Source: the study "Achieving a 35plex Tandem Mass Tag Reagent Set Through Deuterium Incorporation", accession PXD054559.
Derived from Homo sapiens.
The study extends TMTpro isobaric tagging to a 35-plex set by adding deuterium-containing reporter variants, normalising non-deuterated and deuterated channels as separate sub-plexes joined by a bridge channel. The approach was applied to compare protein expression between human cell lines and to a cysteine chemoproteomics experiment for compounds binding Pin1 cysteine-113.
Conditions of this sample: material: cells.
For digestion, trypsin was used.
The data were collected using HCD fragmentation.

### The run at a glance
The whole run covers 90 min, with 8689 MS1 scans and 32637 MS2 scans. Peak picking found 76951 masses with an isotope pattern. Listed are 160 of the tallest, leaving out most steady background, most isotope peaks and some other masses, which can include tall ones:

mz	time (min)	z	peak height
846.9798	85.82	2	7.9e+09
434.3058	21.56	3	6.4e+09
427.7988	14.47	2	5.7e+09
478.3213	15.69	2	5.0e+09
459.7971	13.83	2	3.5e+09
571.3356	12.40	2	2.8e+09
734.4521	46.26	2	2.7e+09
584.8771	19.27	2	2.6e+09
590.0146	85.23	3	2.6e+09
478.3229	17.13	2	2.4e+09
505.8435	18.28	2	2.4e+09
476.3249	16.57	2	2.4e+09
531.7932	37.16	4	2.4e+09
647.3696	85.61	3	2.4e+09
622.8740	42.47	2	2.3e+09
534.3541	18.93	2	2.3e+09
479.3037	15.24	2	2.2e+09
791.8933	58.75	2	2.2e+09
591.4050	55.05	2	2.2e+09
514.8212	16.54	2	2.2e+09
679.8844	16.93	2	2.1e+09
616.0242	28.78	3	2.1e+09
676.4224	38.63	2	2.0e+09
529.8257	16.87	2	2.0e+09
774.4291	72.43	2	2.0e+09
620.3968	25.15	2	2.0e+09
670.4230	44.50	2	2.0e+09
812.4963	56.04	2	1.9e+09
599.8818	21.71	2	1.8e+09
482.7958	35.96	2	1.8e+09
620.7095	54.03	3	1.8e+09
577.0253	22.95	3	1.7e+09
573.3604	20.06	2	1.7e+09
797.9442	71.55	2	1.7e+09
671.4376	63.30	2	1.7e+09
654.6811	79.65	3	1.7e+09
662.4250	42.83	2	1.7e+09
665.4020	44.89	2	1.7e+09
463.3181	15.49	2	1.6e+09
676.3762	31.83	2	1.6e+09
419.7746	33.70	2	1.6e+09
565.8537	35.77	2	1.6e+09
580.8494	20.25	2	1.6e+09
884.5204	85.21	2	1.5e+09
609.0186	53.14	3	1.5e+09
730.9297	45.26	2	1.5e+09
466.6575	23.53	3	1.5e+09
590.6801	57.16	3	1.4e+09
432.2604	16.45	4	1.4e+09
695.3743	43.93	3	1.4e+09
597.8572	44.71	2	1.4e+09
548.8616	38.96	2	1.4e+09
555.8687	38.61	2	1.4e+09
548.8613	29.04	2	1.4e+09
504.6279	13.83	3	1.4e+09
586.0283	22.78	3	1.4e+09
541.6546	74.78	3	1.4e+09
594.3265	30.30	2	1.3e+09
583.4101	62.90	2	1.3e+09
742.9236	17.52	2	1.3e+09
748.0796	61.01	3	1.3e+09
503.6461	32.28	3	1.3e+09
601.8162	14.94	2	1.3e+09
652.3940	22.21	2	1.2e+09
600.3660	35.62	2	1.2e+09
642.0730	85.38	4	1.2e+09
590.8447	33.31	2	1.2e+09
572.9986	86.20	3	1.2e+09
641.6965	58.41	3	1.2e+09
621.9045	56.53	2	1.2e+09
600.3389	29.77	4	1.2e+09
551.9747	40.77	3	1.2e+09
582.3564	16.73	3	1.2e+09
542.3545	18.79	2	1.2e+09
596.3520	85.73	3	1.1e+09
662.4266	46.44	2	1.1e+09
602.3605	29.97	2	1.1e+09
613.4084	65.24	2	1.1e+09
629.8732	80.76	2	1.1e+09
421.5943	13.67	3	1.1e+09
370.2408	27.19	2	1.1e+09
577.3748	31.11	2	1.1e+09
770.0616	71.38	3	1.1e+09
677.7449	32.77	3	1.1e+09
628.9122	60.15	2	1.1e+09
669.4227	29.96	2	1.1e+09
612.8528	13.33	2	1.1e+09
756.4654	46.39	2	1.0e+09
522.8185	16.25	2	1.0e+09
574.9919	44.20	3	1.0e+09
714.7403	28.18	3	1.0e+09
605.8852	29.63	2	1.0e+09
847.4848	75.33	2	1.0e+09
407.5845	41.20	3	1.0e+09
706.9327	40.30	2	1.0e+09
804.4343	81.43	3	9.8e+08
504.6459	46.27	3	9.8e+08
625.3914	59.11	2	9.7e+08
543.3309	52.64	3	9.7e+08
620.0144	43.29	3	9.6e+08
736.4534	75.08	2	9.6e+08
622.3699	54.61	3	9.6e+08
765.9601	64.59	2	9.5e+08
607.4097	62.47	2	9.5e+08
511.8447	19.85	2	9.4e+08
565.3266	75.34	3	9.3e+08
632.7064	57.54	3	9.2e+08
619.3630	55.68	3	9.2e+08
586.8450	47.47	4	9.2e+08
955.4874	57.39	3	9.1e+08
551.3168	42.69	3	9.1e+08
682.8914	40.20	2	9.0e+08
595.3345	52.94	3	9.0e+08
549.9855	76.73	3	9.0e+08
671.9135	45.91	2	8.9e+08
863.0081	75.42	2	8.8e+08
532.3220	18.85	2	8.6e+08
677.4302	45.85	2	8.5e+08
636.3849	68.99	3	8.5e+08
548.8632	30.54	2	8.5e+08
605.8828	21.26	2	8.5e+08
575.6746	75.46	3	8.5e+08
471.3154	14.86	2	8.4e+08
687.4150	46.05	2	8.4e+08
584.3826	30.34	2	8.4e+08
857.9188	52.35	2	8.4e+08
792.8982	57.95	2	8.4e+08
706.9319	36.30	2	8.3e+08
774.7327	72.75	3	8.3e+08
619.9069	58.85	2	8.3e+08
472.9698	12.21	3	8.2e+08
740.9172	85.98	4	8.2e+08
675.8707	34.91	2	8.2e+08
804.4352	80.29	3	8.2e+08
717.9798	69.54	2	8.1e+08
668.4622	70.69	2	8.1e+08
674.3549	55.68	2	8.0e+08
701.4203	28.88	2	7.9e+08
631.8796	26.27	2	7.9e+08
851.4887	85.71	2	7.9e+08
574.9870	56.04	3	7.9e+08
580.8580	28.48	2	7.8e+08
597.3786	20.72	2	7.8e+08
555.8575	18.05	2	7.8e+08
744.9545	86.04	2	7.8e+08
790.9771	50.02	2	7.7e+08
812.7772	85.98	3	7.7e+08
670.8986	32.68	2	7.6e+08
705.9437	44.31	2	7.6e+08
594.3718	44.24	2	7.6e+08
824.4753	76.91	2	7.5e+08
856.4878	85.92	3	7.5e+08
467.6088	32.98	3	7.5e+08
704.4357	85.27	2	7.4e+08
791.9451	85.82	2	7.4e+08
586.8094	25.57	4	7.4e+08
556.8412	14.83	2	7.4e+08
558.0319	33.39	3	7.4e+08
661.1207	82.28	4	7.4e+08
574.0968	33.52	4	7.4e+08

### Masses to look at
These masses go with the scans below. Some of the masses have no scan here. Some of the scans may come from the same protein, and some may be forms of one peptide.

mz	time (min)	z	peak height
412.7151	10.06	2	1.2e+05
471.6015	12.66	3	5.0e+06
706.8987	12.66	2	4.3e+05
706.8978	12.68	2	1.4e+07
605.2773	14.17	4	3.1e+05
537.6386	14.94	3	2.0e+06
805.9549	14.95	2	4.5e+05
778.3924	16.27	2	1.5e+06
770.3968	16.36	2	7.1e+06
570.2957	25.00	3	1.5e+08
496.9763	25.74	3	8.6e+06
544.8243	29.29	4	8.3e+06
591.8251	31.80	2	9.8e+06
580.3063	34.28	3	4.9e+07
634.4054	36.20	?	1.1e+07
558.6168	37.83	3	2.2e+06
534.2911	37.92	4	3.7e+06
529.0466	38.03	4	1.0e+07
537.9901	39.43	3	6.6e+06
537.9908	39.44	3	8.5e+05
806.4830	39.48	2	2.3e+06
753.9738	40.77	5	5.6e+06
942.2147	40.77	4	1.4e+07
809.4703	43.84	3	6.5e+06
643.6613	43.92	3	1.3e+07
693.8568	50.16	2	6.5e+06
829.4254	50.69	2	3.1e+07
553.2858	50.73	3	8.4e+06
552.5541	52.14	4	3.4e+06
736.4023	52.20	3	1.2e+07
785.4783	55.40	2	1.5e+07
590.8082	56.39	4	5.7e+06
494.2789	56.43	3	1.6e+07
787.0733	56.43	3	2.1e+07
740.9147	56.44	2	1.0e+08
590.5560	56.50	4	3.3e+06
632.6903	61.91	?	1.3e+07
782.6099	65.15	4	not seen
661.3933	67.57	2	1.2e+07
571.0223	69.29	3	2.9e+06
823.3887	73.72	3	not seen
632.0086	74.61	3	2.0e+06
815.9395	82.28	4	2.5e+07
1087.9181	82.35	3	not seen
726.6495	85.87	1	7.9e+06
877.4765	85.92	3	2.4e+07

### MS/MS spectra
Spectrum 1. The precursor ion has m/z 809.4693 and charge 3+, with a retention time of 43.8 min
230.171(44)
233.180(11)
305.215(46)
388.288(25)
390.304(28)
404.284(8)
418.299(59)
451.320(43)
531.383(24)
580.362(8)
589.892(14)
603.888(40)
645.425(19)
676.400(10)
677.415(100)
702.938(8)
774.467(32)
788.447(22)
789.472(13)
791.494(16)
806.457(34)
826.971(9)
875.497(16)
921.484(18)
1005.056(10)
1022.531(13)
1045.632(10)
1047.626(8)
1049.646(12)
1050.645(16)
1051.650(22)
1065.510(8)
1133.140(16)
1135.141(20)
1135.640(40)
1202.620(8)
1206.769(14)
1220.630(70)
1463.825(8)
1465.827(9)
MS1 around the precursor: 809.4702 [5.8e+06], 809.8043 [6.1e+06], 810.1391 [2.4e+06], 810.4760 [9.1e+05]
Best candidate: [TMTpro]-ILNEK[TMTpro]PTTDEPEK[TMTpro] [confident]
Source protein: STE20-like serine/threonine-protein kinase (SLK, Q9H2G2)
Explained peaks: intact tag at 305.22, a1 at 390.30, b1 at 418.30, y1 at 451.32, b2 at 531.38, y2 at 580.36, b5(2+) at 603.89, b3 at 645.43, y3 at 677.42, b7(2+) at 702.94, b4 at 774.47, y4-18 at 788.45, y4 at 806.46, y9(2+) at 826.97, b10(2+) at 875.50, y5 at 921.48, y12(2+) at 1005.06, y6 at 1022.53, y8-18 at 1202.62, b5 at 1206.77, y8 at 1220.63

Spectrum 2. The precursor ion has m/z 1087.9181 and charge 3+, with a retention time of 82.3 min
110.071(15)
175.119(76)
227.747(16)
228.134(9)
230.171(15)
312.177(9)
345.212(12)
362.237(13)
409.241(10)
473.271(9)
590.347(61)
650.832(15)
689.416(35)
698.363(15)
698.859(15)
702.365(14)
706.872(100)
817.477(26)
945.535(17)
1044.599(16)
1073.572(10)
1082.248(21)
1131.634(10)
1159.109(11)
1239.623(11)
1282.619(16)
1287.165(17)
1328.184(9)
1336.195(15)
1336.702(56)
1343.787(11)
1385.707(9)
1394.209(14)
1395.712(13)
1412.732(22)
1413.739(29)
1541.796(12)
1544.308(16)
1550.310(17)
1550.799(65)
Best candidate: [TMTpro]-GIDVQQVSLVINYDLPTNRENYIHR as its M+1 isotope [likely] / [TMTpro]-GIDVQQVSLVIN[Deamidated]YDLPTNRENYIHR [unlikely]
The 1 Da shift has two readings: isotope or deamidation.
Source protein: Eukaryotic initiation factor 4A-I (EIF4A1, P60842) (or a close relative)
Explained peaks, assuming the first: Imm-H at 110.07, y1 at 175.12, int. VQ at 228.13, y2 at 312.18, b1 at 362.24, b3 at 590.35, b4 at 689.42, y11-17(2+) at 698.36, y11-17(2+) isotope at 698.86, y5 at 702.37, y11(2+) at 706.87, b5 at 817.48, b6 at 945.54, b7 at 1044.60, b8 at 1131.63, y10-17 at 1282.62, y22(2+) at 1336.20, y22(2+) isotope at 1336.70, b10 at 1343.79, y11-17 at 1395.71, y11 at 1412.73, y11 isotope at 1413.74

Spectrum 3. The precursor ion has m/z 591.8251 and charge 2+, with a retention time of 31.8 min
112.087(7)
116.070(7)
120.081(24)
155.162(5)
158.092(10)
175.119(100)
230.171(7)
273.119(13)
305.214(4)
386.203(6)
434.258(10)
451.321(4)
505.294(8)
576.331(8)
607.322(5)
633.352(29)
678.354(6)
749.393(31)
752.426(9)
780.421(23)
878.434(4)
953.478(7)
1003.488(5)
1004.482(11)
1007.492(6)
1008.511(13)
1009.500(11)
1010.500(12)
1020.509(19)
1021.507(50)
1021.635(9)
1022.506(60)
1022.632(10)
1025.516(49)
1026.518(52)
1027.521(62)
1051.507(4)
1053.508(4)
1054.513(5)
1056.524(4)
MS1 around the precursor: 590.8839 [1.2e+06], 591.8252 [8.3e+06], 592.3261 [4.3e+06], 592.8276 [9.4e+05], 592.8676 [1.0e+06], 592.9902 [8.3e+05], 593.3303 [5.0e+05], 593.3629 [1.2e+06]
Best candidate: [TMTpro]-EAAGFLDR [confident]
Source protein: Cysteine-rich protein 2-binding protein (KAT14, Q9H8E8)
Explained peaks: Imm-R-17 at 112.09, Imm-F at 120.08, y1-17 at 158.09, y1 at 175.12, y2-17 at 273.12, intact tag at 305.21, y3-17 at 386.20, b1 at 434.26, b2 at 505.29, b3 at 576.33, y5 at 607.32, b4 at 633.35, y6 at 678.35, y7 at 749.39, a5 at 752.43, b5 at 780.42

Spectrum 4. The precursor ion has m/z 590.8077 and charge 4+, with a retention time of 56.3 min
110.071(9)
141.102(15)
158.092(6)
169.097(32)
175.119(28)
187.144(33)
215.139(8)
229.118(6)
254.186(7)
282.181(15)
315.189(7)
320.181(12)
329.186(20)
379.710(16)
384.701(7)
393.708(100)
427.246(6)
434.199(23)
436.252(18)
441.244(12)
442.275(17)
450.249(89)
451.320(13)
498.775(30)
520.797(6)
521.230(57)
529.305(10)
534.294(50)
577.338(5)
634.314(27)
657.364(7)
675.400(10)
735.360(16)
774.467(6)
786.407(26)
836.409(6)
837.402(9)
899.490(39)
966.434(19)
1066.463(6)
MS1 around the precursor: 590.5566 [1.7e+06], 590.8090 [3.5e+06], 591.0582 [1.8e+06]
Best candidate: [TMTpro]-HSQELPAILDDTTLSGSDR as its M+1 isotope [confident]
Source protein: Condensin complex subunit 1 (NCAPD2, Q15021)
Explained peaks: Imm-H at 110.07, int. PA-28 at 141.10, y1-17 at 158.09, int. PA at 169.10, y1 at 175.12, int. TL-28 at 187.14, int. TL at 215.14, int. LD at 229.12, int. LPA at 282.18, b3-18(2+) at 320.18, b3(2+) at 329.19, b4-18(2+) at 384.70, b4(2+) at 393.71, y4 at 434.20, b5-18(2+) at 441.24, b1 at 442.28, b5(2+) at 450.25, b6(2+) at 498.78, y5 at 521.23, b2 at 529.31, b7(2+) at 534.29, y6 at 634.31, b3 at 657.36, y7 at 735.36, b4 at 786.41, y8 at 836.41, b5 at 899.49, y10 at 1066.46

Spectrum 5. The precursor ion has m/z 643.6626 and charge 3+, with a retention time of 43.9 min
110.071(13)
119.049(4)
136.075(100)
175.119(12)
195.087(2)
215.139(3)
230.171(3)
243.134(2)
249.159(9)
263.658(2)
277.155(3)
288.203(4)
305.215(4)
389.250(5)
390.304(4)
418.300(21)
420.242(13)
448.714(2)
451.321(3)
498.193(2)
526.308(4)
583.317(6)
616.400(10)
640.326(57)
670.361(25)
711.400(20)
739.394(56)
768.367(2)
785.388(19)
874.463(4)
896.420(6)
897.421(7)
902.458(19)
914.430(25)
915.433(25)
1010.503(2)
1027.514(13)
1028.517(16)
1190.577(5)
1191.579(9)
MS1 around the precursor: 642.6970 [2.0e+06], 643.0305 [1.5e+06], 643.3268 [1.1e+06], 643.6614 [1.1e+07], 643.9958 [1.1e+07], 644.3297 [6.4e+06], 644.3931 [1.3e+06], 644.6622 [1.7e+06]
Best candidate: [TMTpro]-DYGVYLEDSGHTLR [confident]
Source protein: Peroxiredoxin-4 (PRDX4, Q13162)
Explained peaks: Imm-H at 110.07, Imm-Y at 136.08, y1 at 175.12, int. GH at 195.09, int. TL at 215.14, int. LE at 243.13, int. YL-28 at 249.16, y4(2+) at 263.66, int. YL at 277.16, y2 at 288.20, intact tag at 305.22, y3 at 389.25, b1 at 420.24, y8-18(2+) at 448.71, y4 at 526.31, b3 at 640.33, y6 at 670.36, a4 at 711.40, b4 at 739.39, y7-17 at 768.37, y7 at 785.39, a5 at 874.46, y8-18 at 896.42, y8-18 isotope at 897.42, b5 at 902.46, y8 at 914.43, y8 isotope at 915.43, y9 at 1027.51, y9 isotope at 1028.52, y10 at 1190.58

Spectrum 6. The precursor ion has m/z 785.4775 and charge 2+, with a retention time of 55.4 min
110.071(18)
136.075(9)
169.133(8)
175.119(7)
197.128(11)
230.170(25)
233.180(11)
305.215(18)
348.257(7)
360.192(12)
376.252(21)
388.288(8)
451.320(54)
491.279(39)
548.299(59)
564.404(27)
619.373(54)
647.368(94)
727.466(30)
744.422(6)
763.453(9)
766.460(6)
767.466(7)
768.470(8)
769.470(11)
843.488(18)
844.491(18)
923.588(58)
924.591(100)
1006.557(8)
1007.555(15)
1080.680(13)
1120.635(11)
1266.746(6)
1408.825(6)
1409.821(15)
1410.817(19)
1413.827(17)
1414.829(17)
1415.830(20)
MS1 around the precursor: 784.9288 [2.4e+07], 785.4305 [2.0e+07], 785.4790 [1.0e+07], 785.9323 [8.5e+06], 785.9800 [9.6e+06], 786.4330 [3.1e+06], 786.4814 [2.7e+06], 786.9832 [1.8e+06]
Best candidate: [TMTpro]-ADGVPVYLK[TMTpro] [confident]
Source protein: Cytochrome c oxidase subunit 7A2-like, mitochondrial (COX7A2L, O14548)
Explained peaks: Imm-Y at 136.08, int. VP-28 at 169.13, int. VP at 197.13, intact tag at 305.22, a1 at 348.26, int. PVY at 360.19, b1 at 376.25, y1 at 451.32, b2 at 491.28, b3 at 548.30, y2 at 564.40, a4 at 619.37, b4 at 647.37, y3 at 727.47, b5 at 744.42, b6 at 843.49, b6 isotope at 844.49, y5 at 923.59, b7 at 1006.56

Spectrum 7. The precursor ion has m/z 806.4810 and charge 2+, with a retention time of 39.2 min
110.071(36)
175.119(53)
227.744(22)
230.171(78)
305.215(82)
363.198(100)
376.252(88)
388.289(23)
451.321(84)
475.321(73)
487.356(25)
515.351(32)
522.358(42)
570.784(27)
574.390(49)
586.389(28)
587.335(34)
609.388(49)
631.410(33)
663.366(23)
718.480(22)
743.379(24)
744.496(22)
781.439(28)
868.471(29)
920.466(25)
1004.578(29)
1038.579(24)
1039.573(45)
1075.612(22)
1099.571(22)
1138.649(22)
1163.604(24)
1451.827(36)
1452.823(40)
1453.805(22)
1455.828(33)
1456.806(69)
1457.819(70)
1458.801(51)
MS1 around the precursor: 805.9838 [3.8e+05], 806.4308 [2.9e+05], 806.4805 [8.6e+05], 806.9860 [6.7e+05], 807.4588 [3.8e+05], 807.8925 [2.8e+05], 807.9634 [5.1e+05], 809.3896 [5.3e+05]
Best candidate: [TMTpro]-AVVGLSGDASK[TMTpro] [confident]
Source protein: Vacuolar protein sorting-associated protein 8 homolog (VPS8, Q8N3P4)
Explained peaks: intact tag at 305.22, b1 at 376.25, y1 at 451.32, b2 at 475.32, b3 at 574.39, y3 at 609.39, b4 at 631.41, b5 at 744.50, y5 at 781.44, y6 at 868.47, y8 at 1038.58

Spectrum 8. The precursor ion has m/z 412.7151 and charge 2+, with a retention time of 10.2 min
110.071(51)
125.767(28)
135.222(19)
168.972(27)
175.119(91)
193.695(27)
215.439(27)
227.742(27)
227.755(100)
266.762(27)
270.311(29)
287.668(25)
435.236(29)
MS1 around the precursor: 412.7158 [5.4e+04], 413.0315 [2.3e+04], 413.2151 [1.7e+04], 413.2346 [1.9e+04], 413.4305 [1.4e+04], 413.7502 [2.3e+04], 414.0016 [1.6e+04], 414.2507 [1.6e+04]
Best candidate: no confident match

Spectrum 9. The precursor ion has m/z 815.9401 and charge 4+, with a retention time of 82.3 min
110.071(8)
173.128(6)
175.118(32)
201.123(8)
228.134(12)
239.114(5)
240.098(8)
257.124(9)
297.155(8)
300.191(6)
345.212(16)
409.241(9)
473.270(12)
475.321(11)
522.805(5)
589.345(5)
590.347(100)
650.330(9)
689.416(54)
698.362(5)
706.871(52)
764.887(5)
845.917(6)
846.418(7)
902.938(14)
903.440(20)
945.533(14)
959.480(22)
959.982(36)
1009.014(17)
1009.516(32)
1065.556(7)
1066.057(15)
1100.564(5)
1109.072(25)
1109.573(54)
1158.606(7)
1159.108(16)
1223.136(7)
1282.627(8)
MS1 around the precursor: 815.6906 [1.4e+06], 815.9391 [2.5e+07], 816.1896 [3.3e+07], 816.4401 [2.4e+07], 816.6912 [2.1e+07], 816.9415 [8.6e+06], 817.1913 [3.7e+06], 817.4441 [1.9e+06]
Best candidate: [TMTpro]-GIDVQQVSLVINYDLPTNRENYIHR [confident]
Source protein: Eukaryotic initiation factor 4A-I (EIF4A1, P60842) (or a close relative)
Explained peaks: Imm-H at 110.07, int. SL-28 at 173.13, y1 at 175.12, int. SL at 201.12, int. VQ at 228.13, int. QQ at 257.12, int. VSL at 300.19, b2 at 475.32, b3 at 590.35, y10(2+) at 650.33, b4 at 689.42, y11-17(2+) at 698.36, y11(2+) at 706.87, y13(2+) at 845.92, y13(2+) isotope at 846.42, y14(2+) at 902.94, y14(2+) isotope at 903.44, b6 at 945.53, y15(2+) at 959.48, y15(2+) isotope at 959.98, y16(2+) at 1009.01, y16(2+) isotope at 1009.52, y17(2+) at 1065.56, y17(2+) isotope at 1066.06, y18-17(2+) at 1100.56, y18(2+) at 1109.07, y18(2+) isotope at 1109.57, y19(2+) at 1158.61, y19(2+) isotope at 1159.11, y10-17 at 1282.63

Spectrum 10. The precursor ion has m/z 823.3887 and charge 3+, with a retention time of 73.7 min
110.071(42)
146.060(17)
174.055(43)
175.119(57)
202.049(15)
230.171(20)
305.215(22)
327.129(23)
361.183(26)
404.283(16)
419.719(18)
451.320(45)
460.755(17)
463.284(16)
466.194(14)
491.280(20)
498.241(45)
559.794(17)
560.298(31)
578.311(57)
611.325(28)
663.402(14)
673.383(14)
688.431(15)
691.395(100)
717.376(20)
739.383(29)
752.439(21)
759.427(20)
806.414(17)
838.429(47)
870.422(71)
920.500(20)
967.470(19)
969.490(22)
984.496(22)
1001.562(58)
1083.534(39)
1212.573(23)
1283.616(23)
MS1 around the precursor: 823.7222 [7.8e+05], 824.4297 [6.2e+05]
Best candidate: [TMTpro]-GESLM[Oxidation]EW[Dioxidation]AENVMQIHADR [probable]
Source protein: E3 ubiquitin-protein ligase HECTD1 (HECTD1, Q9ULT8)
Explained peaks: Imm-H at 110.07, y1 at 175.12, intact tag at 305.22, y3 at 361.18, a2 at 463.28, b2 at 491.28, y4 at 498.24, b3-18 at 560.30, b3 at 578.31, y5 at 611.33, a4 at 663.40, b4-18 at 673.38, b4 at 691.40, y6 at 739.38, b5 at 838.43, y7 at 870.42, b6 at 967.47, y8 at 969.49, y9 at 1083.53, y10 at 1212.57, y11 at 1283.62

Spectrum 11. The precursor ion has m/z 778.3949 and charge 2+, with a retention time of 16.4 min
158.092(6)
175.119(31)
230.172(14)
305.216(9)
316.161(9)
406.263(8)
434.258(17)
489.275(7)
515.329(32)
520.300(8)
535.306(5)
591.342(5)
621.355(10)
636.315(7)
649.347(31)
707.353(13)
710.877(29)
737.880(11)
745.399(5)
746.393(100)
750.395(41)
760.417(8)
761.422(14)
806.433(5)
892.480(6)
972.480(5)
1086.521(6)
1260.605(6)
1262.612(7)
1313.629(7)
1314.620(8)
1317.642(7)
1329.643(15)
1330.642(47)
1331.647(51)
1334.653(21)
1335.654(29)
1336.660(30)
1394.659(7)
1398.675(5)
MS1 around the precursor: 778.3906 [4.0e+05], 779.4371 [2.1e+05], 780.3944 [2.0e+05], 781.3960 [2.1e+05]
Best candidate: [TMTpro]-TNATNNM[Oxidation]NLSR [probable]
Source protein: E3 ubiquitin-protein ligase HECTD1 (HECTD1, Q9ULT8)
Explained peaks: y1-17 at 158.09, y1 at 175.12, intact tag at 305.22, b1 at 406.26, y4 at 489.28, b2 at 520.30, b3 at 591.34, y5 at 636.32, precursor-64(2+) at 746.39, b5 at 806.43, y9-64 at 972.48, y10-64 at 1086.52

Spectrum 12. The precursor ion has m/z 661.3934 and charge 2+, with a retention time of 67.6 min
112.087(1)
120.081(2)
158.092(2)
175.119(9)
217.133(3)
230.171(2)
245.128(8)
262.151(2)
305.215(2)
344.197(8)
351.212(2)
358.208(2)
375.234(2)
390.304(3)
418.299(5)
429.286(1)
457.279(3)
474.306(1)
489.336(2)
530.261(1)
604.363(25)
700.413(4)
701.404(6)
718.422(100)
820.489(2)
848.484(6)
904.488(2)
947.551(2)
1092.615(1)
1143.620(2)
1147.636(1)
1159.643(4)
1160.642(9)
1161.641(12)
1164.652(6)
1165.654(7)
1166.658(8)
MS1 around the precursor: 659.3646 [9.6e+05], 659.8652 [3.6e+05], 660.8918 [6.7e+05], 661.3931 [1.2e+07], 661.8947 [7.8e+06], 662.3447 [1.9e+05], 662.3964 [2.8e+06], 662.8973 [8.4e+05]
Best candidate: [TMTpro]-IADPFVLSR [confident]
Source protein: Zinc finger Y-chromosomal protein (ZFY, P08048) (or a close relative)
Explained peaks: Imm-R-17 at 112.09, Imm-F at 120.08, y1-17 at 158.09, y1 at 175.12, y2-17 at 245.13, y2 at 262.15, intact tag at 305.22, int. PFV at 344.20, y3-17 at 358.21, y3 at 375.23, a1 at 390.30, b1 at 418.30, y4-17 at 457.28, y4 at 474.31, b2 at 489.34, b3 at 604.36, y6-18 at 700.41, y6 at 718.42, a5 at 820.49, b5 at 848.48, y8 at 904.49, b6 at 947.55

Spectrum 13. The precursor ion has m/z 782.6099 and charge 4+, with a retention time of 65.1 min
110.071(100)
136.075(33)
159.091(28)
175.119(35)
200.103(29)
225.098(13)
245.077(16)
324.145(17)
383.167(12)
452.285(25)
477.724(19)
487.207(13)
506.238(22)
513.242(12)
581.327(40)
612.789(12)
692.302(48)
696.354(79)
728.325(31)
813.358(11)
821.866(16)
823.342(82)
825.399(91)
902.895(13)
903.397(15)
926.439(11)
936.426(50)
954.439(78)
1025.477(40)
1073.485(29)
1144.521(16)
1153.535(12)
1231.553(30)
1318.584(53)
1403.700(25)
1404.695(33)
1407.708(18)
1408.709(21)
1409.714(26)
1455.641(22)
Best candidate: [TMTpro]-FEDEEAQAVYWHSSAHIMGEAMER [confident]
Source protein: Threonine--tRNA ligase 1, cytoplasmic (TARS1, P26639)
Explained peaks: Imm-H at 110.07, Imm-Y at 136.08, Imm-W at 159.09, y1 at 175.12, int. AQ at 200.10, int. HS at 225.10, int. ED at 245.08, int. WH at 324.15, int. HSSA at 383.17, b1 at 452.29, int. YWH at 487.21, y4 at 506.24, b2 at 581.33, y6 at 692.30, b3 at 696.35, y13(2+) at 728.33, y7 at 823.34, b4 at 825.40, y15(2+) at 902.90, y15(2+) isotope at 903.40, a5 at 926.44, y8 at 936.43, b5 at 954.44, b6 at 1025.48, y9 at 1073.49, y10 at 1144.52, b7 at 1153.54, y11 at 1231.55, y12 at 1318.58, y13 at 1455.64

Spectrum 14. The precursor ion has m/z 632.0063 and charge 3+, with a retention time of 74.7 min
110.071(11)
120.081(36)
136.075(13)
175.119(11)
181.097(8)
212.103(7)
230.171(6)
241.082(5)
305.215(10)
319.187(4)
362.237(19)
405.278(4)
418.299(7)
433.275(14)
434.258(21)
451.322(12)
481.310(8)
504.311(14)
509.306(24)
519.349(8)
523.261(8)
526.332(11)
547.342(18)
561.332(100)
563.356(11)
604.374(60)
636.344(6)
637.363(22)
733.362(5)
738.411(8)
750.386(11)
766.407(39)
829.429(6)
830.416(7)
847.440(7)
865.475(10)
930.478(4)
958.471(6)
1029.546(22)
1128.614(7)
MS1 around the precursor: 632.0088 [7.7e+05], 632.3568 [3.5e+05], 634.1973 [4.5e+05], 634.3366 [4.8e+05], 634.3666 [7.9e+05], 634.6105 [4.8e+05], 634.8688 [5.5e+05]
Best candidate: [TMTpro]-GFQEVVT[Dehydrated]PNIFNSR [probable]
Source protein: Threonine--tRNA ligase 1, cytoplasmic (TARS1, P26639)
Explained peaks: Imm-F at 120.08, y1 at 175.12, int. T[Dehydrated]P at 181.10, int. PN at 212.10, intact tag at 305.22, b1 at 362.24, a2 at 481.31, b2 at 509.31, y4 at 523.26, y5 at 636.34, b3 at 637.36, y6-17 at 733.36, a4 at 738.41, y6 at 750.39, b4 at 766.41, y7-18 at 829.43, y7-17 at 830.42, y7 at 847.44, b5 at 865.48, y8 at 930.48, y9 at 1029.55, y10 at 1128.61

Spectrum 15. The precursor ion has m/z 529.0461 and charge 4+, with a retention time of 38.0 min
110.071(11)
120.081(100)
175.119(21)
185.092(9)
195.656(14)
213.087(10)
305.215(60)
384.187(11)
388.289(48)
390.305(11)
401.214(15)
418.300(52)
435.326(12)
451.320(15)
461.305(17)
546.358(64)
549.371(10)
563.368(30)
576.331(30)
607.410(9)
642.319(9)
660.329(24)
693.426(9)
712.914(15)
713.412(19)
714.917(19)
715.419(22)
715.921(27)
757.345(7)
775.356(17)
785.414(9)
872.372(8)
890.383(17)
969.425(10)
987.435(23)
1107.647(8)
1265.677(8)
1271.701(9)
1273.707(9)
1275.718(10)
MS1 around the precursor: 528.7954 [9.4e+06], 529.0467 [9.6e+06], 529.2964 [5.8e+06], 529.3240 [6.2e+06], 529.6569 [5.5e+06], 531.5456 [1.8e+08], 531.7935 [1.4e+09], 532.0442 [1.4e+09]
Best candidate: [TMTpro]-IQFK[TMTpro]PDDGTTPER as its M+1 isotope [confident]
Source protein: Far upstream element-binding protein 1 (FUBP1, Q96AE4)
Explained peaks: Imm-F at 120.08, y1 at 175.12, int. PD-28 at 185.09, int. PD at 213.09, intact tag at 305.22, y3-17 at 384.19, a1 at 390.31, y3 at 401.21, b1 at 418.30, b2 at 546.36, b4(2+) at 563.37, y6-18 at 642.32, y6 at 660.33, b3 at 693.43, y7-18 at 757.35, y7 at 775.36, y8-18 at 872.37, y8 at 890.38, y9-18 at 969.43, y9 at 987.44

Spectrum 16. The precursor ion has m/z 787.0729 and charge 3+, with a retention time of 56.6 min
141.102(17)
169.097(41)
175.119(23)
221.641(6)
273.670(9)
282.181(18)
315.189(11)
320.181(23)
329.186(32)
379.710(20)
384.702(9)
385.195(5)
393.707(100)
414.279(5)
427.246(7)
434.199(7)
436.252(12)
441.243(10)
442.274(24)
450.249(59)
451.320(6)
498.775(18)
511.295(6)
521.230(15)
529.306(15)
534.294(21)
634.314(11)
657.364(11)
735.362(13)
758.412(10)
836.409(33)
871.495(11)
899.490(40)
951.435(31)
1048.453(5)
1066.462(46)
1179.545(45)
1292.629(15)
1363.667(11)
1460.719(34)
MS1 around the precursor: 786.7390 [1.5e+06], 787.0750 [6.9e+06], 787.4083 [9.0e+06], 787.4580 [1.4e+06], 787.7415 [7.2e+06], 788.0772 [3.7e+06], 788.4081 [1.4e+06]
Best candidate: [TMTpro]-HSQELPAILDDTTLSGSDR [confident]
Source protein: Condensin complex subunit 1 (NCAPD2, Q15021)
Explained peaks: int. PA-28 at 141.10, int. PA at 169.10, y1 at 175.12, b1(2+) at 221.64, int. LPA at 282.18, b3-18(2+) at 320.18, b3(2+) at 329.19, b4-18(2+) at 384.70, b4-17(2+) at 385.20, b4(2+) at 393.71, a1 at 414.28, y4 at 434.20, b5-18(2+) at 441.24, b1 at 442.27, b5(2+) at 450.25, b6(2+) at 498.78, b2-18 at 511.30, y5 at 521.23, b2 at 529.31, b7(2+) at 534.29, y6 at 634.31, b3 at 657.36, y7 at 735.36, y8 at 836.41, a5 at 871.50, b5 at 899.49, y9 at 951.44, y10-18 at 1048.45, y10 at 1066.46, y11 at 1179.55, y12 at 1292.63, y13 at 1363.67, y14 at 1460.72

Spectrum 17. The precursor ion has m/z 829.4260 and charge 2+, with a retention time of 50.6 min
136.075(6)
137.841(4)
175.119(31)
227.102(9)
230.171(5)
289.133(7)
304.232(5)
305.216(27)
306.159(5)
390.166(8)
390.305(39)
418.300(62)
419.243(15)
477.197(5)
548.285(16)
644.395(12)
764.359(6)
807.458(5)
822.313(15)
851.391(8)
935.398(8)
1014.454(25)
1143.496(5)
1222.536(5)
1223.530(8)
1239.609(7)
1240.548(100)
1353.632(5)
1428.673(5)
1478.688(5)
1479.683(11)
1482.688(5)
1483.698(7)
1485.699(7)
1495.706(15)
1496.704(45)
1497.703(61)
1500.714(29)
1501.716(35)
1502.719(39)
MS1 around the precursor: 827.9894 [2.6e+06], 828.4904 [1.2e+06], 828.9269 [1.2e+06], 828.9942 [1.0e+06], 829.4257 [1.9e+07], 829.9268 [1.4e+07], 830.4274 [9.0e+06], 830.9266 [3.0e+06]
Best candidate: [TMTpro]-LPEYSSEEIMR [confident]
Source protein: E3 ubiquitin-protein ligase HECTD1 (HECTD1, Q9ULT8)
Explained peaks: Imm-Y at 136.08, y1 at 175.12, int. PE at 227.10, y2-17 at 289.13, intact tag at 305.22, y2 at 306.16, int. PEY at 390.17, a1 at 390.31, b1 at 418.30, y3 at 419.24, int. PEYS at 477.20, y4 at 548.29, b3 at 644.40, y6 at 764.36, b4 at 807.46, y7 at 851.39, y8 at 1014.45, y9 at 1143.50, y10-18 at 1222.54, y10-17 at 1223.53, b8 at 1239.61, y10 at 1240.55

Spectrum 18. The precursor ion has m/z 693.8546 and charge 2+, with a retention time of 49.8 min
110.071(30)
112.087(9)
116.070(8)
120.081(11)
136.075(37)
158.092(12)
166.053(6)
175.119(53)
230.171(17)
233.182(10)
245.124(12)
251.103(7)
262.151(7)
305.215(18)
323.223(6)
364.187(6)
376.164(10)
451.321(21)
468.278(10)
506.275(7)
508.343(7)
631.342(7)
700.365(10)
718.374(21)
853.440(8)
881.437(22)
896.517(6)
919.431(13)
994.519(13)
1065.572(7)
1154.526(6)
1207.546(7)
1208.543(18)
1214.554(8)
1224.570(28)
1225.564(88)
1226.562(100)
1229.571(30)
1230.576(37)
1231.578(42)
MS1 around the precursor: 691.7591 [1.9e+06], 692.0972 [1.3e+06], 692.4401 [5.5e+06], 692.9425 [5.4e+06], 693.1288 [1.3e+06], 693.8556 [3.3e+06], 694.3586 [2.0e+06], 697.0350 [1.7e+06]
Best candidate: [TMTpro]-YYSYLMSR [confident]
Source protein: Mitochondrial intermediate peptidase (MIPEP, Q99797)
Explained peaks: Imm-R-17 at 112.09, Imm-Y at 136.08, y1-17 at 158.09, y1 at 175.12, y2-17 at 245.12, y2 at 262.15, intact tag at 305.22, int. SYL at 364.19, y3-17 at 376.16, b1 at 468.28, y4 at 506.28, b2 at 631.34, b3-18 at 700.37, b3 at 718.37, a4 at 853.44, b4 at 881.44, y7 at 919.43, b5 at 994.52

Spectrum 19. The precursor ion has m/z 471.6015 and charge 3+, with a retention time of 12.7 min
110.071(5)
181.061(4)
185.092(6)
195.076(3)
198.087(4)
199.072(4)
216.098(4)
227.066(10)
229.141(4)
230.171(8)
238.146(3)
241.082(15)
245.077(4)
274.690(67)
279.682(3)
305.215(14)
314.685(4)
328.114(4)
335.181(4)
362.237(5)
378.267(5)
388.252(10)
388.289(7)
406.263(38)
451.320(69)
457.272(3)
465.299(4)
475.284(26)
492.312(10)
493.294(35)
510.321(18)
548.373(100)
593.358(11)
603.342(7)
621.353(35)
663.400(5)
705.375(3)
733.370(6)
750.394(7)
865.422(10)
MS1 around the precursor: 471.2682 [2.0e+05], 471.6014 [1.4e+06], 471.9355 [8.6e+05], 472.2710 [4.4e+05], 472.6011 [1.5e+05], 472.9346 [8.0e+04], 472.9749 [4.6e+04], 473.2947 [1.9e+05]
Best candidate: [TMTpro]-TSQEDPK[TMTpro] [confident]
Source protein: Condensin complex subunit 1 (NCAPD2, Q15021)
Explained peaks: int. SQ-18 at 198.09, int. SQ at 216.10, int. ED-18 at 227.07, int. ED at 245.08, y2(2+) at 274.69, intact tag at 305.22, a1 at 378.27, b1 at 406.26, y1 at 451.32, a2 at 465.30, b2-18 at 475.28, b2 at 493.29, y2 at 548.37, a3 at 593.36, b3-18 at 603.34, b3 at 621.35, y3 at 663.40, b4-17 at 733.37, b4 at 750.39, b5 at 865.42

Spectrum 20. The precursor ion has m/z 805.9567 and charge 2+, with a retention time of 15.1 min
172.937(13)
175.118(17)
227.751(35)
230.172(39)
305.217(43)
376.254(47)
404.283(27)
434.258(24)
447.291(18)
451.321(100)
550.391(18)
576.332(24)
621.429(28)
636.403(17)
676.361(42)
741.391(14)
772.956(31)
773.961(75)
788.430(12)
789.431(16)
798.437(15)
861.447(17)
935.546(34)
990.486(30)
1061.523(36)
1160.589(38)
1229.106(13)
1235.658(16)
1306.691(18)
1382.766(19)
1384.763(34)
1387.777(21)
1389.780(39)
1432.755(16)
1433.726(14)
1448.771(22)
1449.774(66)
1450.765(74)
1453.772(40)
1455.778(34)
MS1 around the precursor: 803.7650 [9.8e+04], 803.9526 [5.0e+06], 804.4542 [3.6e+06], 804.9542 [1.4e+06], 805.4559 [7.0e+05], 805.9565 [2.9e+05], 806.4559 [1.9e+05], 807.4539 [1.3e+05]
Best candidate: [TMTpro]-AANDQGEAVK[TMTpro] [confident]
Source protein: Intercellular adhesion molecule 5 (ICAM5, Q9UMF0)
Explained peaks: intact tag at 305.22, b1 at 376.25, b2 at 447.29, y1 at 451.32, y2 at 550.39, y3 at 621.43, b4 at 676.36, b6 at 861.45, y6 at 935.55, b7 at 990.49, b8 at 1061.52, b9 at 1160.59, y9 at 1235.66

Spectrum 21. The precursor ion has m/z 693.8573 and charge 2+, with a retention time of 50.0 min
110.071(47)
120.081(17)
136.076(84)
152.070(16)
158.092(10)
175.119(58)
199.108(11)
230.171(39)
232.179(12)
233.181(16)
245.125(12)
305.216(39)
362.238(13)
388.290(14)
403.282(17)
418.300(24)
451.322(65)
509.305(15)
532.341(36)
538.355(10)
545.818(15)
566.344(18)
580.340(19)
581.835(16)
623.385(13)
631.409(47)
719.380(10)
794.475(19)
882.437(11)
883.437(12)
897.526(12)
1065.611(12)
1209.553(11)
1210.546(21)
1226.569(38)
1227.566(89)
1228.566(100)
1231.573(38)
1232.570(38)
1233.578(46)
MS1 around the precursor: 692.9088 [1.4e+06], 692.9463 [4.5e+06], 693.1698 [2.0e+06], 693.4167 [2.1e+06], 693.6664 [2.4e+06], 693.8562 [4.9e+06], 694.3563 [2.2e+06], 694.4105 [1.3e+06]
Best candidate: [TMTpro]-YYSYLMSR [possible]
Source protein: Mitochondrial intermediate peptidase (MIPEP, Q99797), if the peptide is right
Explained peaks: Imm-Y at 136.08, y1-17 at 158.09, y1 at 175.12, y2-17 at 245.13, intact tag at 305.22

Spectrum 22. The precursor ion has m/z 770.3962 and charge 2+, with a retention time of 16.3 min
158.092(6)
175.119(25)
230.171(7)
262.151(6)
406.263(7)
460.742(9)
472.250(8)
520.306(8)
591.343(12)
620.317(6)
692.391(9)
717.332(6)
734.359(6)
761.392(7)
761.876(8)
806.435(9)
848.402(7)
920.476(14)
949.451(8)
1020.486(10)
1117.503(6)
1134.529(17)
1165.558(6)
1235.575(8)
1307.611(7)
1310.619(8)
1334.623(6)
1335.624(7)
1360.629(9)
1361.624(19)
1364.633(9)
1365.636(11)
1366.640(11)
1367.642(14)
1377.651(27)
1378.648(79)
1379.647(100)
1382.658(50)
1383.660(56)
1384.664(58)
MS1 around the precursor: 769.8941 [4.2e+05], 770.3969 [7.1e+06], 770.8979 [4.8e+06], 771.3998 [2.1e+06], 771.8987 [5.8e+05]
Relative to scan 11, this peptide measures about 16.00 Da lighter. Recurring here: that scan's b1, b2, b3, b5 and y1. Moved by the same mass: scan 11's y5 to 620.32.
Best candidate: [TMTpro]-TNATNNMNLSR [confident]
Source protein: E3 ubiquitin-protein ligase HECTD1 (HECTD1, Q9ULT8)
Explained peaks: y1-17 at 158.09, y1 at 175.12, y2 at 262.15, b1 at 406.26, y4-17 at 472.25, b2 at 520.31, b3 at 591.34, y5 at 620.32, b4 at 692.39, y6-17 at 717.33, y6 at 734.36, precursor-18(2+) at 761.39, precursor-17(2+) at 761.88, b5 at 806.44, y7 at 848.40, b6 at 920.48, y8 at 949.45, y9 at 1020.49, y10-17 at 1117.50, y10 at 1134.53, b8 at 1165.56

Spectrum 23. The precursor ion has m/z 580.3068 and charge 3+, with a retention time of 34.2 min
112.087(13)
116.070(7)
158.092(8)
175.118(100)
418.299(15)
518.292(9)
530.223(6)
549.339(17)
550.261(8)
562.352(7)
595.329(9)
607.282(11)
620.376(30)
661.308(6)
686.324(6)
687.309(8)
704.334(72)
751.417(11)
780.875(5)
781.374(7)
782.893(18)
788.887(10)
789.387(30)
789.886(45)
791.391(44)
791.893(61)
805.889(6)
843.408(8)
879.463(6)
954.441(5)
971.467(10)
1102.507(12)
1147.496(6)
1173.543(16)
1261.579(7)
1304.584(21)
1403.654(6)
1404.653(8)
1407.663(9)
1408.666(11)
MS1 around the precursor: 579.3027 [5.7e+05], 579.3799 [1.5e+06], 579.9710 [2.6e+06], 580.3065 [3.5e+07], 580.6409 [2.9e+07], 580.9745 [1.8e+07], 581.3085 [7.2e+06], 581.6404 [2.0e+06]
Best candidate: [TMTpro]-LMAMQRPGPYDR [confident]
Source protein: Heterogeneous nuclear ribonucleoprotein H (HNRNPH1, P31943) (or a close relative)
Explained peaks: Imm-R-17 at 112.09, y1-17 at 158.09, y1 at 175.12, b1 at 418.30, b6(2+) at 518.29, int. PGPYD at 530.22, b2 at 549.34, y4 at 550.26, b8(2+) at 595.33, y5 at 607.28, b3 at 620.38, y11(2+) at 661.31, y6-18 at 686.32, y6-17 at 687.31, y6 at 704.33, b4 at 751.42, b11(2+) at 782.89, y7-17 at 843.41, b5 at 879.46, y8-17 at 971.47, y9-17 at 1102.51, y10-17 at 1173.54, y11-17 at 1304.58

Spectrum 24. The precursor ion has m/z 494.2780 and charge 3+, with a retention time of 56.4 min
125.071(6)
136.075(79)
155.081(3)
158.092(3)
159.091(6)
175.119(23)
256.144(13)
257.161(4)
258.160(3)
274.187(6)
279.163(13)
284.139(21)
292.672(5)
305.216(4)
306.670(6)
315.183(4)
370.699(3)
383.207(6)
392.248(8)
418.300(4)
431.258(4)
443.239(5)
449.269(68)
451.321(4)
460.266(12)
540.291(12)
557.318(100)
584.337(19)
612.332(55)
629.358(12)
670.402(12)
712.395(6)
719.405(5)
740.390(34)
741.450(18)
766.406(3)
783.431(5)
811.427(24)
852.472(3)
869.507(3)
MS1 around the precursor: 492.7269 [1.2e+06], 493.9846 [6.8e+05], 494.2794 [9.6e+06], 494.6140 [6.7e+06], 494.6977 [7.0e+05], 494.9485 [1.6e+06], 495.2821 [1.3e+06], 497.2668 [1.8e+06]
Best candidate: [TMTpro]-SGYQALPWVR [confident]
Source protein: AP-1 complex subunit mu-1 (AP1M1, Q9BXS5) (or a close relative)
Explained peaks: Imm-Y at 136.08, y1-17 at 158.09, Imm-W at 159.09, y1 at 175.12, int. PW-28 at 256.14, y2-17 at 257.16, y2 at 274.19, y4(2+) at 279.16, int. PW at 284.14, intact tag at 305.22, int. PWV at 383.21, b1 at 392.25, b2-18 at 431.26, y3-17 at 443.24, b2 at 449.27, y3 at 460.27, y4-17 at 540.29, y4 at 557.32, a3 at 584.34, b3 at 612.33, y5 at 670.40, a4 at 712.40, b4 at 740.39, a5 at 783.43, b5 at 811.43, y7-17 at 852.47, y7 at 869.51

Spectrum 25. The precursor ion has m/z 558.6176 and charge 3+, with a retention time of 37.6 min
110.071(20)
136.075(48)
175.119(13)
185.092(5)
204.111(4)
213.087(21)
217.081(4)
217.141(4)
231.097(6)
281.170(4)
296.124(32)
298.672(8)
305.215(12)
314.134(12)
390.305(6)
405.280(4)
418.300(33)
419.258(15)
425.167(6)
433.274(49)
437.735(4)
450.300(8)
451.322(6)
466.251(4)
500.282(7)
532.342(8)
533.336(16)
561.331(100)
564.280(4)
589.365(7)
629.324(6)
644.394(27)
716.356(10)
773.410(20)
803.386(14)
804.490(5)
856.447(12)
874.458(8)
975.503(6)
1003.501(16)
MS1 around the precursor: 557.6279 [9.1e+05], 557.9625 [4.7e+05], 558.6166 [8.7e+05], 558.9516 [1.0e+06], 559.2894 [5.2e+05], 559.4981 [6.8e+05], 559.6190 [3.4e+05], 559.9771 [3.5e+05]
Against scan 17, the neutral mass is about 15.99 Da heavier. Shared peaks include scan 17's b1, b3 and y1. Moved by the same mass: scan 17's y4 to 564.28.
Best candidate: [TMTpro]-LPEYSSEEIM[Oxidation]R [probable]
Source protein: E3 ubiquitin-protein ligase HECTD1 (HECTD1, Q9ULT8)
Explained peaks: Imm-Y at 136.08, y1 at 175.12, intact tag at 305.22, a1 at 390.31, b1 at 418.30, y4-64 at 500.28, y4 at 564.28, y5-64 at 629.32, b3 at 644.39, y6-64 at 716.36, y7-64 at 803.39

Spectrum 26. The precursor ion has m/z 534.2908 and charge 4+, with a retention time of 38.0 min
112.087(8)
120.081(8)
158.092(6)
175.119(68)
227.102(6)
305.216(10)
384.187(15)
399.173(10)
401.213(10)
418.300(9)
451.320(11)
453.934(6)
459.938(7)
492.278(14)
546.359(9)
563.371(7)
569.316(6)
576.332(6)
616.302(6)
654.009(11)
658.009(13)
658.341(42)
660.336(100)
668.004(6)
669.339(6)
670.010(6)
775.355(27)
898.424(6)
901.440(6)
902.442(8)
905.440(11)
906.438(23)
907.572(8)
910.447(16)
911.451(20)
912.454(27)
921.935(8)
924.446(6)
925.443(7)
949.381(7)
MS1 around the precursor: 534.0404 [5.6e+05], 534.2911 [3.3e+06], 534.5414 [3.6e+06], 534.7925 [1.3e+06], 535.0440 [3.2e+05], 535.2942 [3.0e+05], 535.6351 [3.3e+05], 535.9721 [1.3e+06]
Best candidate: [TMTpro]-IQFK[TMTpro]PDDGTTPER and a sodium ion in place of a proton (+21.982 Da), position not fixed by the fragments [probable]
Source protein: Far upstream element-binding protein 1 (FUBP1, Q96AE4)
Explained peaks: Imm-R-17 at 112.09, Imm-F at 120.08, y1-17 at 158.09, y1 at 175.12, int. PE at 227.10, intact tag at 305.22, y3-17 at 384.19, y7(2+) at 399.17, y3 at 401.21, b1 at 418.30, b2 at 546.36, b4(2+) at 563.37, y6 at 660.34

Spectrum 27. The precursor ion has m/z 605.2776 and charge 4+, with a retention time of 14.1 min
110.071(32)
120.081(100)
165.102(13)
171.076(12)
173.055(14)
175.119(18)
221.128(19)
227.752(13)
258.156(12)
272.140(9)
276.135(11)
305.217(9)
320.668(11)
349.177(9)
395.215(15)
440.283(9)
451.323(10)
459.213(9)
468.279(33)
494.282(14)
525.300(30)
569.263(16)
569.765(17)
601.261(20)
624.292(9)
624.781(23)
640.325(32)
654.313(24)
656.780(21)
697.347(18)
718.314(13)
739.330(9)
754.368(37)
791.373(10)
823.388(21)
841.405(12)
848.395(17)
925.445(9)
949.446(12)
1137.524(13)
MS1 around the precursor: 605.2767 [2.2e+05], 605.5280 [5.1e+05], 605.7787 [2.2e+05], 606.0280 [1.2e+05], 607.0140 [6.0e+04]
Best candidate: [TMTpro]-YGDGGSTFQSTTGHC[Carbamidomethyl]VHM[Oxidation]R [confident]
Source protein: Heterogeneous nuclear ribonucleoprotein H (HNRNPH1, P31943)
Explained peaks: Imm-H at 110.07, Imm-F at 120.08, int. GD at 173.06, y1 at 175.12, y2-64 at 258.16, int. FQ at 276.14, intact tag at 305.22, y3-64 at 395.22, a1 at 440.28, y3 at 459.21, b1 at 468.28, y4-64 at 494.28, b2 at 525.30, y10-64(2+) at 569.26, y10-64(2+) isotope at 569.77, y10(2+) at 601.26, b3 at 640.33, y5-64 at 654.31, y11-17(2+) at 656.78, b4 at 697.35, y5 at 718.31, b5 at 754.37, y6-64 at 791.37, b6-18 at 823.39, b6 at 841.41, y7-64 at 848.40, y8-64 at 949.45, y10-64 at 1137.52

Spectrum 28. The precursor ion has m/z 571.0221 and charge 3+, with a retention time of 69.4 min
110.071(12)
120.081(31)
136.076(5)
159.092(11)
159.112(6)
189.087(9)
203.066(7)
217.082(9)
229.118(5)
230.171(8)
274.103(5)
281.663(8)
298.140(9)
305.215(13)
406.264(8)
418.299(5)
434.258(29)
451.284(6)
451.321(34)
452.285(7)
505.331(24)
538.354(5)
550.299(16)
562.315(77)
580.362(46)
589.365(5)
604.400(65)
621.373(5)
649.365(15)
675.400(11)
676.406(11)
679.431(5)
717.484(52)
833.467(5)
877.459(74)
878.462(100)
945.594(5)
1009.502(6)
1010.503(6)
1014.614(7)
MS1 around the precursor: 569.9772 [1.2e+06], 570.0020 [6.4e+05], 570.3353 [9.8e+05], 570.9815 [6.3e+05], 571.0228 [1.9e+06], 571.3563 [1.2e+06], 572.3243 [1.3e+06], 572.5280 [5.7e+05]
Best candidate: [TMTpro]-TVVLLDSVEK[TMTpro] [confident]
Source protein: Vacuolar protein sorting-associated protein 8 homolog (VPS8, Q8N3P4)
Explained peaks: intact tag at 305.22, b1 at 406.26, y1 at 451.32, b2 at 505.33, y2 at 580.36, b3 at 604.40, y3 at 679.43, b4 at 717.48, b6 at 945.59, b7-18 at 1014.61

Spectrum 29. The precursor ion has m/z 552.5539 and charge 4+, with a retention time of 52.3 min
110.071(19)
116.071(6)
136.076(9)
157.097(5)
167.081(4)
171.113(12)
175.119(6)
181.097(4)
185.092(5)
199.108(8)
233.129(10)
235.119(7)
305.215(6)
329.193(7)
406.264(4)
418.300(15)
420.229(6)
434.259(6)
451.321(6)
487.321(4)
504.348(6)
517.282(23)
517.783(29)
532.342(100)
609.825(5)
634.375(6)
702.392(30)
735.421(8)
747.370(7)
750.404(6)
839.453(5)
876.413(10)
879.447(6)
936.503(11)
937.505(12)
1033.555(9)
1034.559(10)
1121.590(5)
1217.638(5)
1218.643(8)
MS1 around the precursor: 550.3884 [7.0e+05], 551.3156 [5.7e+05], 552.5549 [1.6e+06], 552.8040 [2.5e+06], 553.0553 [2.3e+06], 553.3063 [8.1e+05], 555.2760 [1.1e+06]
Best candidate: [TMTpro]-LNPYPTPSPPHPLYPGR [confident]
Source protein: Tight junction-associated protein 1 (TJAP1, Q5JTD0)
Explained peaks: Imm-H at 110.07, Imm-Y at 136.08, int. PS-28 at 157.10, int. PS-18 at 167.08, int. PT-28 at 171.11, y1 at 175.12, int. PT-18 at 181.10, int. PS at 185.09, int. PT at 199.11, int. PH at 235.12, intact tag at 305.22, y3 at 329.19, b1 at 418.30, y7(2+) at 420.23, a2 at 504.35, y9(2+) at 517.28, y9(2+) isotope at 517.78, b2 at 532.34, y6 at 702.39, y7 at 839.45, y8 at 936.50, y8 isotope at 937.51, y9 at 1033.56, y9 isotope at 1034.56, y11 at 1217.64

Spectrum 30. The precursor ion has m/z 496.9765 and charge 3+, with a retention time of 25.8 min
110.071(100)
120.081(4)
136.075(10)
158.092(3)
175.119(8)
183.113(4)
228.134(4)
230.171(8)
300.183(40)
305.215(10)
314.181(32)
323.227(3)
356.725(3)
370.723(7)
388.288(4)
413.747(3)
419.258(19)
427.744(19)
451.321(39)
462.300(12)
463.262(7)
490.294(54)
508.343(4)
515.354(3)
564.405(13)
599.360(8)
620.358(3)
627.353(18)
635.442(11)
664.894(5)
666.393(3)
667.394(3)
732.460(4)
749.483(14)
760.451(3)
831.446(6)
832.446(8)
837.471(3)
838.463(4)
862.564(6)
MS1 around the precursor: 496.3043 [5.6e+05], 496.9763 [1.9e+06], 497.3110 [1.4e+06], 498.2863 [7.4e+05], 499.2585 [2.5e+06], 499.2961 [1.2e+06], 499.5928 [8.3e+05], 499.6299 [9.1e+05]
Best candidate: [TMTpro]-NAHLNALK[TMTpro] [confident]
Source protein: Condensin complex subunit 1 (NCAPD2, Q15021)
Explained peaks: Imm-H at 110.07, int. LN at 228.13, intact tag at 305.22, b3(2+) at 314.18, b4(2+) at 370.72, b1 at 419.26, b5(2+) at 427.74, y1 at 451.32, a2 at 462.30, b6(2+) at 463.26, b2 at 490.29, y2 at 564.41, a3 at 599.36, b3 at 627.35, y3 at 635.44, y4-17 at 732.46, y4 at 749.48, y5 at 862.56

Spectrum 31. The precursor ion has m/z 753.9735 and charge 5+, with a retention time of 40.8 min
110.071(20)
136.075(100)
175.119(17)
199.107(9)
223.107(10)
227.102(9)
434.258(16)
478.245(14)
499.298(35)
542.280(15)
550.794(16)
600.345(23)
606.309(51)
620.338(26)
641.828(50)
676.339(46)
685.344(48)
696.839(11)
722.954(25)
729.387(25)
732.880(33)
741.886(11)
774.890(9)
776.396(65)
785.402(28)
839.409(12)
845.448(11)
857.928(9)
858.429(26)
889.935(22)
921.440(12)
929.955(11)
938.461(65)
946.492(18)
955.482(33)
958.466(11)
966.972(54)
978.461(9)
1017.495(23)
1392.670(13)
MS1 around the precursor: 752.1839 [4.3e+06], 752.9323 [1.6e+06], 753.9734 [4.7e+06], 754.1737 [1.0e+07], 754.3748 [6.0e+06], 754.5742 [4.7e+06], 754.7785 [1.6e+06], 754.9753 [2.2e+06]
Best candidate: [TMTpro]-EWPQTHQASISYTGPTERPPNEPEETPVQR [confident]
Source protein: Acylglycerol kinase, mitochondrial (AGK, Q53H12)
Explained peaks: Imm-H at 110.07, Imm-Y at 136.08, y1 at 175.12, int. PT at 199.11, int. EP at 227.10, b1 at 434.26, y8(2+) at 478.25, y4 at 499.30, b6(2+) at 542.28, y5 at 600.35, b7(2+) at 606.31, b2 at 620.34, b8(2+) at 641.83, b9-18(2+) at 676.34, b9(2+) at 685.34, y12(2+) at 696.84, y6 at 729.39, b10-18(2+) at 732.88, b10(2+) at 741.89, y13(2+) at 774.89, b11-18(2+) at 776.40, b11(2+) at 785.40, y14(2+) at 839.41, b4 at 845.45, b12-18(2+) at 857.93, y7 at 858.43, y15(2+) at 889.94, y16-17(2+) at 929.96, y16(2+) at 938.46, b5 at 946.49, y8 at 955.48, y17-17(2+) at 958.47, y17(2+) at 966.97, y18(2+) at 1017.50, y12 at 1392.67

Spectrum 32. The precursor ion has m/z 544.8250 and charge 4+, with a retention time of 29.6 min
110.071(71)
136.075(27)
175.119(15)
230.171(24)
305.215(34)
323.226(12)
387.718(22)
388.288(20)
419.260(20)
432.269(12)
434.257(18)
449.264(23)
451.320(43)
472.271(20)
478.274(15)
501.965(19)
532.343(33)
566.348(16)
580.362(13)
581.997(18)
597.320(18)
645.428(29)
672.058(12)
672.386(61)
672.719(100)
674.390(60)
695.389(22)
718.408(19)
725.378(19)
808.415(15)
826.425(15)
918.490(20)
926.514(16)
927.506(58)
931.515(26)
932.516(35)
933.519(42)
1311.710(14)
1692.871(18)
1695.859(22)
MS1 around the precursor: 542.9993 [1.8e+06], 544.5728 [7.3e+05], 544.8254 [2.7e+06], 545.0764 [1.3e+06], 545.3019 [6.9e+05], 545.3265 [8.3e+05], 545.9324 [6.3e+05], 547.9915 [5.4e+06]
Best candidate: [TMTpro]-QK[TMTpro]PITPETAEK[TMTpro] with a sodium ion in place of a proton (+21.982 Da) (unlocalised) [possible]
Source protein: Cell division control protein 42 homolog (CDC42, P60953), if the peptide is right
Explained peaks: intact tag at 305.22, y1 at 451.32, y2 at 580.36, y10(3+) at 582.00, y9 at 1311.71

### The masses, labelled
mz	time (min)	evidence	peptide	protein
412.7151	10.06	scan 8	unlabelled	-
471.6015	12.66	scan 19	[TMTpro]-TSQEDPK[TMTpro]	NCAPD2
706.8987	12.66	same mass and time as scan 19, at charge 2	[TMTpro]-TSQEDPK[TMTpro]	NCAPD2
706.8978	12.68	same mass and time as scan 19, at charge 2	[TMTpro]-TSQEDPK[TMTpro]	NCAPD2
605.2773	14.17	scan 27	[TMTpro]-YGDGGSTFQSTTGHC[Carbamidomethyl]VHM[Oxidation]R	HNRNPH1
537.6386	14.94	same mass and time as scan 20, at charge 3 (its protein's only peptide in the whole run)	[TMTpro]-AANDQGEAVK[TMTpro]	ICAM5 (rests on one peptide)
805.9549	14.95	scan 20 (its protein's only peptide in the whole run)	[TMTpro]-AANDQGEAVK[TMTpro]	ICAM5 (rests on one peptide)
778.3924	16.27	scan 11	[TMTpro]-TNATNNM[Oxidation]NLSR	HECTD1
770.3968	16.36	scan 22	[TMTpro]-TNATNNMNLSR	HECTD1
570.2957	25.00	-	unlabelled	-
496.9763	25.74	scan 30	[TMTpro]-NAHLNALK[TMTpro]	NCAPD2
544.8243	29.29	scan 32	[TMTpro]-QK[TMTpro]PITPETAEK[TMTpro] with a sodium ion in place of a proton (+21.982 Da) (unlocalised) (only a guess)	CDC42, if the peptide is right
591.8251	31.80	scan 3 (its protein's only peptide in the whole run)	[TMTpro]-EAAGFLDR	KAT14 (rests on one peptide)
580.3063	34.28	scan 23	[TMTpro]-LMAMQRPGPYDR	HNRNPH1 (or a close relative)
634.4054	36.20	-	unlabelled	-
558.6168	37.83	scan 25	[TMTpro]-LPEYSSEEIM[Oxidation]R	HECTD1
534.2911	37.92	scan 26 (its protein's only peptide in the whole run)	[TMTpro]-IQFK[TMTpro]PDDGTTPER + a sodium ion in place of a proton (+21.982 Da) (site open)	FUBP1 (rests on one peptide)
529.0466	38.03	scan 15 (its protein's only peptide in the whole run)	[TMTpro]-IQFK[TMTpro]PDDGTTPER as its M+1 isotope	FUBP1 (rests on one peptide)
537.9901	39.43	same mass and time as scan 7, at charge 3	[TMTpro]-AVVGLSGDASK[TMTpro]	VPS8
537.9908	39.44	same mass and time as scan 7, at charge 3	[TMTpro]-AVVGLSGDASK[TMTpro]	VPS8
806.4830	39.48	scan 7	[TMTpro]-AVVGLSGDASK[TMTpro]	VPS8
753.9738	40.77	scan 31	[TMTpro]-EWPQTHQASISYTGPTERPPNEPEETPVQR	AGK
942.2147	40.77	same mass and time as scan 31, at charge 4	[TMTpro]-EWPQTHQASISYTGPTERPPNEPEETPVQR	AGK
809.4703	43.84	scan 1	[TMTpro]-ILNEK[TMTpro]PTTDEPEK[TMTpro]	SLK
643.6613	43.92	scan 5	[TMTpro]-DYGVYLEDSGHTLR	PRDX4
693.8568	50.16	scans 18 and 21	[TMTpro]-YYSYLMSR	MIPEP
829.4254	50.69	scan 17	[TMTpro]-LPEYSSEEIMR	HECTD1
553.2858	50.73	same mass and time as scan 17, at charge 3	[TMTpro]-LPEYSSEEIMR	HECTD1
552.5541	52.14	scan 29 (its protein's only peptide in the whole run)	[TMTpro]-LNPYPTPSPPHPLYPGR	TJAP1 (rests on one peptide)
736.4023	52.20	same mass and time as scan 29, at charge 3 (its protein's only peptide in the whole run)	[TMTpro]-LNPYPTPSPPHPLYPGR	TJAP1 (rests on one peptide)
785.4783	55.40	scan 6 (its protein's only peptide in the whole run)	[TMTpro]-ADGVPVYLK[TMTpro]	COX7A2L (rests on one peptide)
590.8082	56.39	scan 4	[TMTpro]-HSQELPAILDDTTLSGSDR as its M+1 isotope	NCAPD2
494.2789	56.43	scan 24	[TMTpro]-SGYQALPWVR	AP1M1 (or a close relative)
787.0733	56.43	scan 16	[TMTpro]-HSQELPAILDDTTLSGSDR	NCAPD2
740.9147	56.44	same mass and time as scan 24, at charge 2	[TMTpro]-SGYQALPWVR	AP1M1 (or a close relative)
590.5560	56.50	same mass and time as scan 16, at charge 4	[TMTpro]-HSQELPAILDDTTLSGSDR	NCAPD2
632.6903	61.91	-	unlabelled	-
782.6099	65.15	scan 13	[TMTpro]-FEDEEAQAVYWHSSAHIMGEAMER	TARS1
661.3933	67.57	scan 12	[TMTpro]-IADPFVLSR	ZFY (or a close relative)
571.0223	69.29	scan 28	[TMTpro]-TVVLLDSVEK[TMTpro]	VPS8
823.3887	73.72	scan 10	[TMTpro]-GESLM[Oxidation]EW[Dioxidation]AENVMQIHADR	HECTD1
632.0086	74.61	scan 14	[TMTpro]-GFQEVVT[Dehydrated]PNIFNSR	TARS1
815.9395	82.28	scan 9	[TMTpro]-GIDVQQVSLVINYDLPTNRENYIHR	EIF4A1 (or a close relative)
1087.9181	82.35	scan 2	[TMTpro]-GIDVQQVSLVINYDLPTNRENYIHR as its M+1 isotope (uncertain)	EIF4A1 (or a close relative)
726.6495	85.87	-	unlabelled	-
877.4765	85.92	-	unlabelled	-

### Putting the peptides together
- Scans 4, 16, 19 and 30: 3 peptides of Condensin complex subunit 1 (NCAPD2, Q15021). These scans cover residues 92-118 and 906-912 of its 1401 residues.
- Scans 7 and 28: 2 peptides of Vacuolar protein sorting-associated protein 8 homolog (VPS8, Q8N3P4). These scans cover residues 414-423 and 530-540 of its 1428 residues.
- Scans 10, 11, 17, 22 and 25: 3 peptides of E3 ubiquitin-protein ligase HECTD1 (HECTD1, Q9ULT8). These scans cover residues 1558-1568, 2138-2155 and 2585-2595 of its 2610 residues.
- Scans 13 and 14: 2 peptides of Threonine--tRNA ligase 1, cytoplasmic (TARS1, P26639). These scans cover residues 144-167 and 368-381 of its 723 residues.
- Scans 23 and 27: 2 peptides of Heterogeneous nuclear ribonucleoprotein H (HNRNPH1, P31943). These scans cover residues 201-212 and 276-294 of its 449 residues. 1 of the peptides could also come from a close relative.